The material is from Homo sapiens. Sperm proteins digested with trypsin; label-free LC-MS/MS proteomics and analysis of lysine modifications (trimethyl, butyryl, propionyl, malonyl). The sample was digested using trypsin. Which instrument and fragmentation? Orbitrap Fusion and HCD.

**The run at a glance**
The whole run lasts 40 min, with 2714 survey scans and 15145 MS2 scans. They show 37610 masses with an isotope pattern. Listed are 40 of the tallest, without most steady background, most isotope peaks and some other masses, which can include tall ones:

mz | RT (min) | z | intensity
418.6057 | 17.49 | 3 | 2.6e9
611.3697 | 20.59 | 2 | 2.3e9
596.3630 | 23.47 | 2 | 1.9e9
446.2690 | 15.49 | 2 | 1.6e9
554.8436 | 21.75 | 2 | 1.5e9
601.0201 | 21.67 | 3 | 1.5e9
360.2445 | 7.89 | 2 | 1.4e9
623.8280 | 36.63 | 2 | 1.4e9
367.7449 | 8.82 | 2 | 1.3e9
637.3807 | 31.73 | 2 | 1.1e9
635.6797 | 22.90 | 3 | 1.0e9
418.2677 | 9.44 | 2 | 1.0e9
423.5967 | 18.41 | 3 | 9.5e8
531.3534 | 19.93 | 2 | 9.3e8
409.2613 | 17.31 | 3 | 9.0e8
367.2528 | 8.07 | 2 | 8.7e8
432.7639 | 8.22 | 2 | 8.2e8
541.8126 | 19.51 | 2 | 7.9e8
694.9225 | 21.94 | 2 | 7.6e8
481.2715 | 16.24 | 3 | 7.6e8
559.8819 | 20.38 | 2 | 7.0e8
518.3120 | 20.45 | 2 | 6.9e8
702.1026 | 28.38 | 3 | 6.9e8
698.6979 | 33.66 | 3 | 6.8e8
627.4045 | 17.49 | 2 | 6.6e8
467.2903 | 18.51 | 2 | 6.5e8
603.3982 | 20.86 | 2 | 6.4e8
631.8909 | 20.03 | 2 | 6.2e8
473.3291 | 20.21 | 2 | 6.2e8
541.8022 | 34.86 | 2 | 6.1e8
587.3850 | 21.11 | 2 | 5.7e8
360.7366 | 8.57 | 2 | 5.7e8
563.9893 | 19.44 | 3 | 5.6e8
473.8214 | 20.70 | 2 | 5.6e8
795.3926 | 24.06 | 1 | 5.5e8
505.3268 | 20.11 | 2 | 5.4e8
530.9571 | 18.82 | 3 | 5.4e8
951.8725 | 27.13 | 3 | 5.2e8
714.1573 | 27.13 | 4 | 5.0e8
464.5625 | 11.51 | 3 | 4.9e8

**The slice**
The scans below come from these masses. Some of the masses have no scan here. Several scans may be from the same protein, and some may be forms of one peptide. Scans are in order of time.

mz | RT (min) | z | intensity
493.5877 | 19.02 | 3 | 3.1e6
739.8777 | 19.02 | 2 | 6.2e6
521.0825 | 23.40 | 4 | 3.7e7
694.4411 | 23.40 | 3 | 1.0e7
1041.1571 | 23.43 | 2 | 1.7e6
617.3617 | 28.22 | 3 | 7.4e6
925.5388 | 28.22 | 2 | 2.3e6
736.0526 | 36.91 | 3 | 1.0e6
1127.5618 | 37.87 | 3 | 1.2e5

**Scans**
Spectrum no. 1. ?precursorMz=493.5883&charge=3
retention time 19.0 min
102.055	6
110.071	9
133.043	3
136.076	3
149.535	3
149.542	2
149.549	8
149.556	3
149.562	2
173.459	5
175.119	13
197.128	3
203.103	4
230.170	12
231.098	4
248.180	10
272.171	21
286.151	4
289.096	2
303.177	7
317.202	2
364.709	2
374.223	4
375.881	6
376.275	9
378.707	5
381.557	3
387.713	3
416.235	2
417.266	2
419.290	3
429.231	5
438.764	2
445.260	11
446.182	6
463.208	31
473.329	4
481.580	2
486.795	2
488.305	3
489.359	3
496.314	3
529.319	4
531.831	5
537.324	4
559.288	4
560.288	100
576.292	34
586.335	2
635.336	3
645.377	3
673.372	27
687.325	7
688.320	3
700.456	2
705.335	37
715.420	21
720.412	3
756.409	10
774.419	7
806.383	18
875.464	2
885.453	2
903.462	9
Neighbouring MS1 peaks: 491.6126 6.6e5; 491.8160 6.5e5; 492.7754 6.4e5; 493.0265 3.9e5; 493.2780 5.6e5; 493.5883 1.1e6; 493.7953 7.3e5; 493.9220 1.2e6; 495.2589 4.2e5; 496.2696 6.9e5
Possible identities:
1. (tmt)-SGADLTEIC(cam)QR (0.99)
From: Transitional endoplasmic reticulum ATPase (VCP, P55072)
Annotated peaks:
| m/z | ion |
|---|---|
| 175.119 | y(1) |
| 303.177 | y(2) |
| 463.208 | y(3) |
| 576.292 | y(4) |
| 705.335 | y(5) |
| 806.383 | y(6) |
| 317.202 | b(1) |
| 374.223 | b(2) |
| 445.260 | b(3) |
| 560.288 | b(4) |
| 673.372 | b(5) |
| 774.419 | b(6) |
| 903.462 | b(7) |
| 286.151 | y(2)-NH3 |
| 446.182 | y(3)-NH3 |
| 687.325 | y(5)-H2O |
| 756.409 | b(6)-H2O |
| 885.453 | b(7)-H2O |
| 417.266 | a(3) |
| 645.377 | a(5) |
| 875.464 | a(7) |
| 203.103 | int TE-CO |
| 231.098 | int TE |
| 289.096 | int C(cam)Q |
| 102.055 | immonium E |
| 133.043 | immonium C(cam) |
| 230.170 | intact tag |

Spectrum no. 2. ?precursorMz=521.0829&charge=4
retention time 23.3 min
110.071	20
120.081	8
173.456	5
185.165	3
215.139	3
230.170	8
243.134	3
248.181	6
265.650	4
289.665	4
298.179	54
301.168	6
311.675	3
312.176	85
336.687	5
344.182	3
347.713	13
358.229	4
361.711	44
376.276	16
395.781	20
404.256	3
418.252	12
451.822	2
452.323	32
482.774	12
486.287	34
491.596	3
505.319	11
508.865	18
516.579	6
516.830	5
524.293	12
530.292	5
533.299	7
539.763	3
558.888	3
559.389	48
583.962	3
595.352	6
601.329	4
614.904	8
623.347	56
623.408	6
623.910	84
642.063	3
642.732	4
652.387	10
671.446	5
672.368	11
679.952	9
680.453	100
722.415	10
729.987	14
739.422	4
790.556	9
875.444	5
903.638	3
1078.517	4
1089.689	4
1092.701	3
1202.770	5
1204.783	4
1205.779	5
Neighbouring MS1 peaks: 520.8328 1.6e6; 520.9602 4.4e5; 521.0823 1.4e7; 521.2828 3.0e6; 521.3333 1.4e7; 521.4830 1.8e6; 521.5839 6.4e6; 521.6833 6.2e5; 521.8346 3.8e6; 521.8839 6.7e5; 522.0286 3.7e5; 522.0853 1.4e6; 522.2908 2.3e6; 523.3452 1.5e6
Possible identities:
1. (tmt)-QQHVIETLIGK(tmt)K(tmt) (0.99)
From: T-complex protein 1 subunit epsilon (CCT5, P48643)
Annotated peaks:
| m/z | ion |
|---|---|
| 376.276 | y(1) |
| 790.556 | y(3) |
| 395.781 | y(3)²⁺ |
| 903.638 | y(4) |
| 452.323 | y(4)²⁺ |
| 508.865 | y(5)²⁺ |
| 559.389 | y(6)²⁺ |
| 623.910 | y(7)²⁺ |
| 680.453 | y(8)²⁺ |
| 729.987 | y(9)²⁺ |
| 358.229 | b(1) |
| 486.287 | b(2) |
| 623.347 | b(3) |
| 312.176 | b(3)²⁺ |
| 722.415 | b(4) |
| 361.711 | b(4)²⁺ |
| 418.252 | b(5)²⁺ |
| 482.774 | b(6)²⁺ |
| 533.299 | b(7)²⁺ |
| 614.904 | y(7)-H2O²⁺ |
| 671.446 | y(8)-H2O²⁺ |
| 524.293 | b(7)-H2O²⁺ |
| 595.352 | a(3) |
| 516.579 | parent-H2O⁴⁺ |
| 516.830 | parent-NH3⁴⁺ |
| 215.139 | int TL |
| 243.134 | int IE |
| 344.182 | int IET |
| 110.071 | immonium H |
| 230.170 | intact tag |

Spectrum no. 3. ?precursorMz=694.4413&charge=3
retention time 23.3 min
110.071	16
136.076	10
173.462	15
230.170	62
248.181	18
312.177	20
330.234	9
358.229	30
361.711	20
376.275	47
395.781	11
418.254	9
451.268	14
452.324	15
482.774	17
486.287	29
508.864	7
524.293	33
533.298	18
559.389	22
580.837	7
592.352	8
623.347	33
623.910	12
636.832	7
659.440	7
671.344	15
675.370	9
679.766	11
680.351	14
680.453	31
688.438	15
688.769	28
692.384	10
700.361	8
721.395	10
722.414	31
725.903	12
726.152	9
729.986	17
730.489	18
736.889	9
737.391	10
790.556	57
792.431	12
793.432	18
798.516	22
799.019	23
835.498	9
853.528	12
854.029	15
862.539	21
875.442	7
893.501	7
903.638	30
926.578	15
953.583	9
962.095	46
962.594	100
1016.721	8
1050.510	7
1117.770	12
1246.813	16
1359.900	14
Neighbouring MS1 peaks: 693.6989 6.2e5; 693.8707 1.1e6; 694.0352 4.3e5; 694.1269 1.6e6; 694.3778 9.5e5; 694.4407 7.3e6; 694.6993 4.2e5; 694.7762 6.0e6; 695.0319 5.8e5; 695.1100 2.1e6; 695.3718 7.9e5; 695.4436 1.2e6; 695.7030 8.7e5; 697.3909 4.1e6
The same neutral mass as scan 2, at another charge and at about the same time. The peaks in common include that scan's y(3)²⁺, y(4), y(4)²⁺, y(5)²⁺, y(6)²⁺, y(7)²⁺, y(8)²⁺ and y(9)²⁺.
Possible identities:
1. (tmt)-QQHVIETLIGK(tmt)K(tmt) (0.99)
From: T-complex protein 1 subunit epsilon (CCT5, P48643)
Annotated peaks:
| m/z | ion |
|---|---|
| 376.275 | y(1) |
| 790.556 | y(3) |
| 395.781 | y(3)²⁺ |
| 903.638 | y(4) |
| 452.324 | y(4)²⁺ |
| 1016.721 | y(5) |
| 508.864 | y(5)²⁺ |
| 1117.770 | y(6) |
| 559.389 | y(6)²⁺ |
| 1246.813 | y(7) |
| 623.910 | y(7)²⁺ |
| 1359.900 | y(8) |
| 680.453 | y(8)²⁺ |
| 729.986 | y(9)²⁺ |
| 798.516 | y(10)²⁺ |
| 862.539 | y(11)²⁺ |
| 358.229 | b(1) |
| 486.287 | b(2) |
| 623.347 | b(3) |
| 312.177 | b(3)²⁺ |
| 722.414 | b(4) |
| 361.711 | b(4)²⁺ |
| 835.498 | b(5) |
| 418.254 | b(5)²⁺ |
| 482.774 | b(6)²⁺ |
| 533.298 | b(7)²⁺ |
| 853.528 | b(11)²⁺ |
| 854.029 | y(11)-NH3²⁺ |
| 524.293 | b(7)-H2O²⁺ |
| 580.837 | b(8)-H2O²⁺ |
| 330.234 | a(1) |
| 688.438 | parent-H2O³⁺ |
| 688.769 | parent-NH3³⁺ |
| 110.071 | immonium H |
| 230.170 | intact tag |
| 730.489 | y(9)²⁺ 13C |
| 799.019 | y(10)²⁺ 13C |
Further peaks fit a co-eluting peptide: (tmt)-AIYDTPC(cam)IQAESEK(tmt) (3+, m/z 695.03): y(3) 592.352, b(4) 692.384, y(4) 721.395, y(5) 792.431, b(5) 793.432, b(7) 1050.510

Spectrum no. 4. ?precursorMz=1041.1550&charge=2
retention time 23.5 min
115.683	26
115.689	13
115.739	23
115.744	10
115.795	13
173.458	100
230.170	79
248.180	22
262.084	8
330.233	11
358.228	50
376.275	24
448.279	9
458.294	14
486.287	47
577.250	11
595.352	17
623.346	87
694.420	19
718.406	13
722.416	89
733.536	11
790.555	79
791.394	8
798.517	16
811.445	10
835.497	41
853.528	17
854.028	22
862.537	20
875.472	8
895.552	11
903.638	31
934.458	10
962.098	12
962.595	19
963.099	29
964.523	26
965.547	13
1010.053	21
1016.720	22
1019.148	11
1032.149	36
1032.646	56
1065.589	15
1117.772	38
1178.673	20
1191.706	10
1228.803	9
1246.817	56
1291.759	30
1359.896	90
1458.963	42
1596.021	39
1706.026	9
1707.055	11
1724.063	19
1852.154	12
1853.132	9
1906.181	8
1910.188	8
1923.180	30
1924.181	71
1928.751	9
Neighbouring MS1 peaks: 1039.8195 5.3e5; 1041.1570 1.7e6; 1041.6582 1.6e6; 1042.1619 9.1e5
The same neutral mass as scan 3, in a different charge state and at about the same time. Shared peaks include that scan's y(3), y(4), y(5), y(6), y(7), y(8), y(10)²⁺ and y(11)²⁺.
Possible identities:
1. (tmt)-QQHVIETLIGK(tmt)K(tmt) (0.99)
From: T-complex protein 1 subunit epsilon (CCT5, P48643)
Annotated peaks:
| m/z | ion |
|---|---|
| 376.275 | y(1) |
| 733.536 | y(2) |
| 790.555 | y(3) |
| 903.638 | y(4) |
| 1016.720 | y(5) |
| 1117.772 | y(6) |
| 1246.817 | y(7) |
| 1359.896 | y(8) |
| 1458.963 | y(9) |
| 1596.021 | y(10) |
| 798.517 | y(10)²⁺ |
| 1724.063 | y(11) |
| 862.537 | y(11)²⁺ |
| 358.228 | b(1) |
| 486.287 | b(2) |
| 623.346 | b(3) |
| 722.416 | b(4) |
| 835.497 | b(5) |
| 1065.589 | b(7) |
| 1178.673 | b(8) |
| 1291.759 | b(9) |
| 1706.026 | b(11) |
| 853.528 | b(11)²⁺ |
| 1228.803 | y(7)-H2O |
| 1707.055 | y(11)-NH3 |
| 854.028 | y(11)-NH3²⁺ |
| 330.233 | a(1) |
| 458.294 | a(2) |
| 595.352 | a(3) |
| 694.420 | a(4) |
| 1032.149 | parent-H2O²⁺ |
| 1032.646 | parent-NH3²⁺ |
| 230.170 | intact tag |

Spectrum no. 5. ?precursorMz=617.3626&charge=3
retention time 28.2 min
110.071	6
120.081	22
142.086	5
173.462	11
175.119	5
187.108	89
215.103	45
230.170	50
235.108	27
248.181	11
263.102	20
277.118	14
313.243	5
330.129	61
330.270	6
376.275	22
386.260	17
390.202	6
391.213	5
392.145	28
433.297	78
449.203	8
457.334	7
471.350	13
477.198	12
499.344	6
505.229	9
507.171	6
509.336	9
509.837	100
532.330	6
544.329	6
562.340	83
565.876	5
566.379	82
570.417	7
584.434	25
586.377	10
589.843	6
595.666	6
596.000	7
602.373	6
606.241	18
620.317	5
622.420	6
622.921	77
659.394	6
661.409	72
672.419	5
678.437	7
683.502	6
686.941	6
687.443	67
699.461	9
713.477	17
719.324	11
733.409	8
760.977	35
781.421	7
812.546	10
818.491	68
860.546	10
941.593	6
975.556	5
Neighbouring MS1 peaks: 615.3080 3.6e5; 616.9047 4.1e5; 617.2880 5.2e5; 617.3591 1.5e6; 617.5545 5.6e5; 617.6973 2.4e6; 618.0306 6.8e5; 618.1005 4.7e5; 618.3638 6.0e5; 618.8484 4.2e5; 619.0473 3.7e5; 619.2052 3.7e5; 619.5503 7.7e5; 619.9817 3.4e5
Possible identities:
1. DVDFELIK(tmt)VEGK(tmt) (0.99)
From: T-complex protein 1 subunit epsilon (CCT5, P48643)
Annotated peaks:
| m/z | ion |
|---|---|
| 376.275 | y(1) |
| 433.297 | y(2) |
| 562.340 | y(3) |
| 661.409 | y(4) |
| 509.837 | y(5)²⁺ |
| 566.379 | y(6)²⁺ |
| 622.921 | y(7)²⁺ |
| 687.443 | y(8)²⁺ |
| 760.977 | y(9)²⁺ |
| 818.491 | y(10)²⁺ |
| 215.103 | b(2) |
| 330.129 | b(3) |
| 477.198 | b(4) |
| 606.241 | b(5) |
| 719.324 | b(6) |
| 544.329 | y(3)-H2O |
| 678.437 | y(8)-H2O²⁺ |
| 187.108 | a(2) |
| 449.203 | a(4) |
| 235.108 | int DF-CO |
| 263.102 | int DF |
| 277.118 | int FE |
| 390.202 | int FEL |
| 392.145 | int DFE |
| 457.334 | int K(tmt)V |
| 471.350 | int IK(tmt) |
| 505.229 | int DFEL |
| 570.417 | int IK(tmt)V |
| 584.434 | int LIK(tmt) |
| 586.377 | int K(tmt)VE |
| 683.502 | int LIK(tmt)V |
| 699.461 | int IK(tmt)VE |
| 713.477 | int ELIK(tmt) |
| 120.081 | immonium F |
| 230.170 | intact tag |

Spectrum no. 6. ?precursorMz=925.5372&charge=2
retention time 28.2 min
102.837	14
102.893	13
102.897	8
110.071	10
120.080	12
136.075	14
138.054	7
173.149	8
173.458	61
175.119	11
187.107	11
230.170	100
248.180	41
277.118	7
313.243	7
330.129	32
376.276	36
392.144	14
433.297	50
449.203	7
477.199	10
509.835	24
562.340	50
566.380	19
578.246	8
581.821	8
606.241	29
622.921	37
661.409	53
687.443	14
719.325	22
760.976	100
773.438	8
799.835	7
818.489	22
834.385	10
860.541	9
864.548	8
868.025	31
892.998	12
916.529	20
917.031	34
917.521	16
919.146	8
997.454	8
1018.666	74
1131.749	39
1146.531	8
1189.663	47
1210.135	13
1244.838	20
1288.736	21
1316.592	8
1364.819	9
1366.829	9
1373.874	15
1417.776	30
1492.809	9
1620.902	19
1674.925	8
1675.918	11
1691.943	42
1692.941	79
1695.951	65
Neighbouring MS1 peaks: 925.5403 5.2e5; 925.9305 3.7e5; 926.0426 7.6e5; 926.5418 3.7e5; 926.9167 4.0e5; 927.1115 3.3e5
Same neutral mass as scan 5, at another charge and at about the same time. Shared peaks include scan 5's y(2), y(3), y(4), y(6)²⁺, y(7)²⁺, y(8)²⁺, y(9)²⁺ and y(10)²⁺.
Possible identities:
1. DVDFELIK(tmt)VEGK(tmt) (0.99)
From: T-complex protein 1 subunit epsilon (CCT5, P48643)
Annotated peaks:
| m/z | ion |
|---|---|
| 376.276 | y(1) |
| 433.297 | y(2) |
| 562.340 | y(3) |
| 661.409 | y(4) |
| 1018.666 | y(5) |
| 1131.749 | y(6) |
| 566.380 | y(6)²⁺ |
| 1244.838 | y(7) |
| 622.921 | y(7)²⁺ |
| 1373.874 | y(8) |
| 687.443 | y(8)²⁺ |
| 760.976 | y(9)²⁺ |
| 818.489 | y(10)²⁺ |
| 868.025 | y(11)²⁺ |
| 330.129 | b(3) |
| 477.199 | b(4) |
| 606.241 | b(5) |
| 719.325 | b(6) |
| 1189.663 | b(8) |
| 1288.736 | b(9) |
| 1417.776 | b(10) |
| 187.107 | a(2) |
| 449.203 | a(4) |
| 578.246 | a(5) |
| 916.529 | parent-H2O²⁺ |
| 917.031 | parent-NH3²⁺ |
| 277.118 | int FE |
| 392.144 | int DFE |
| 120.080 | immonium F |
| 230.170 | intact tag |

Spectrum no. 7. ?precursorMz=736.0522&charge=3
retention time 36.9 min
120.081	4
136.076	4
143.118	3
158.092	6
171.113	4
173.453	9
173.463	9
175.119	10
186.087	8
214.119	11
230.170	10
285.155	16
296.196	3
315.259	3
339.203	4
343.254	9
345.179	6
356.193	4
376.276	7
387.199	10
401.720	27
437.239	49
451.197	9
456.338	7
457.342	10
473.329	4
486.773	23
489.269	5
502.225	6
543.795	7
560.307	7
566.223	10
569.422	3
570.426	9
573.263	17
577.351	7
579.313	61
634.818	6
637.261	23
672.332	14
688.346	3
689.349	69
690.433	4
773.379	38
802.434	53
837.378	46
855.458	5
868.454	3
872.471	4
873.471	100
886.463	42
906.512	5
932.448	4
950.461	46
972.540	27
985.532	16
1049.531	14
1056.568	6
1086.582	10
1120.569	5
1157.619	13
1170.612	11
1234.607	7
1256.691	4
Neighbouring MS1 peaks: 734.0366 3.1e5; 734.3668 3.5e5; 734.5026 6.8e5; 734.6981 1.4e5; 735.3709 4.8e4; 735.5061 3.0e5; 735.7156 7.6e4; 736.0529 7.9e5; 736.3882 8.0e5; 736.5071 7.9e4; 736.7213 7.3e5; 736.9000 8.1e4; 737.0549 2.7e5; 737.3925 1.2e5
Possible identities:
1. (tmt)-QMAEIAVNAVLTVADM(ox)ER (0.99)
From: T-complex protein 1 subunit epsilon (CCT5, P48643)
Annotated peaks:
| m/z | ion |
|---|---|
| 175.119 | y(1) |
| 451.197 | y(3) |
| 566.223 | y(4) |
| 637.261 | y(5) |
| 837.378 | y(7) |
| 950.461 | y(8) |
| 1049.531 | y(9) |
| 1120.569 | y(10) |
| 1234.607 | y(11) |
| 489.269 | b(2) |
| 560.307 | b(3) |
| 689.349 | b(4) |
| 802.434 | b(5) |
| 873.471 | b(6) |
| 972.540 | b(7) |
| 1086.582 | b(8) |
| 1157.619 | b(9) |
| 1256.691 | b(10) |
| 158.092 | y(1)-NH3 |
| 387.199 | y(3)-CH4SO |
| 502.225 | y(4)-CH4SO |
| 573.263 | y(5)-CH4SO |
| 672.332 | y(6)-CH4SO |
| 773.379 | y(7)-CH4SO |
| 886.463 | y(8)-CH4SO |
| 932.448 | y(8)-H2O |
| 985.532 | y(9)-CH4SO |
| 1056.568 | y(10)-CH4SO |
| 1170.612 | y(11)-CH4SO |
| 855.458 | b(6)-H2O |
| 143.118 | int AV-CO |
| 171.113 | int AV |
| 186.087 | int NA |
| 214.119 | int VN |
| 285.155 | int AVN |
| 356.193 | int AVNA |
| 230.170 | intact tag |

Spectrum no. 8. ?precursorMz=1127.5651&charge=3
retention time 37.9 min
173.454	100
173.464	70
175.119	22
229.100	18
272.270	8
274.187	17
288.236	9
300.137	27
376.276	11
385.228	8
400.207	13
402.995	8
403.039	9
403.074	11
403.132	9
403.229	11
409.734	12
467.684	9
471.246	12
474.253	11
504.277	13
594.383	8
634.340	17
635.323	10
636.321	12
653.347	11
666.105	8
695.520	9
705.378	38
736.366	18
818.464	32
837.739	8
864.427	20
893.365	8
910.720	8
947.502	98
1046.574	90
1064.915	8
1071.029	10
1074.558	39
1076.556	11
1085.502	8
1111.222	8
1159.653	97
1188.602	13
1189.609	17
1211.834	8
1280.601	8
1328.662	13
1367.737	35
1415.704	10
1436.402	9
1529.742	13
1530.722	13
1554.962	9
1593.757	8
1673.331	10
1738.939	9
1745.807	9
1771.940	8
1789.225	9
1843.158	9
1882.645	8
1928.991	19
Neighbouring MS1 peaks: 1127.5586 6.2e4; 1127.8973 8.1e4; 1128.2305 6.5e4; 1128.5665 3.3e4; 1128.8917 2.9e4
Possible identities:
1. (tmt)-AFADALEVIPMALSENSGM(ox)NPIQTMTEVR (0.70)
2. (tmt)-AFADALEVIPM(ox)ALSENSGMNPIQTMTEVR (0.30)
The fragments leave the site open.
From: T-complex protein 1 subunit epsilon (CCT5, P48643)
Annotated peaks (top candidate):
| m/z | ion |
|---|---|
| 175.119 | y(1) |
| 274.187 | y(2) |
| 403.229 | y(3) |
| 504.277 | y(4) |
| 635.323 | y(5) |
| 736.366 | y(6) |
| 864.427 | y(7) |
| 1074.558 | y(9) |
| 1188.602 | y(10) |
| 1593.757 | y(14) |
| 634.340 | b(4) |
| 705.378 | b(5) |
| 818.464 | b(6) |
| 947.502 | b(7) |
| 1046.574 | b(8) |
| 1159.653 | b(9) |
| 1328.662 | y(12)-CH4SO |
| 1415.704 | y(13)-CH4SO |
| 1529.742 | y(14)-CH4SO |
| 1745.807 | y(16)-CH4SO |
| 229.100 | int PM |
| 300.137 | int PMA |
| 1189.609 | y(10) 13C |

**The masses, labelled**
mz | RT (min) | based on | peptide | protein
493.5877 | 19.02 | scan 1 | (tmt)-SGADLTEIC(cam)QR | VCP
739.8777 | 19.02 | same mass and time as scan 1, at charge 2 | (tmt)-SGADLTEIC(cam)QR | VCP
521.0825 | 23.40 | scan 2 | (tmt)-QQHVIETLIGK(tmt)K(tmt) | CCT5
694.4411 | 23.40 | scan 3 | (tmt)-QQHVIETLIGK(tmt)K(tmt) | CCT5
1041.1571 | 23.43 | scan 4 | (tmt)-QQHVIETLIGK(tmt)K(tmt) | CCT5
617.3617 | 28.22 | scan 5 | DVDFELIK(tmt)VEGK(tmt) | CCT5
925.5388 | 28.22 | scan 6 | DVDFELIK(tmt)VEGK(tmt) | CCT5
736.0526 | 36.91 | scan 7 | (tmt)-QMAEIAVNAVLTVADM(ox)ER | CCT5
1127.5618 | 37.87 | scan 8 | (tmt)-AFADALEVIPMALSENSGM(ox)NPIQTMTEVR (site uncertain) | CCT5

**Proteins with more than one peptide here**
- Scans 2, 3, 4, 5, 6, 7 and 8: 4 peptides of T-complex protein 1 subunit epsilon (CCT5, P48643). These scans cover residues 184-201, 203-214, 450-478 and 503-514 of its 541 residues.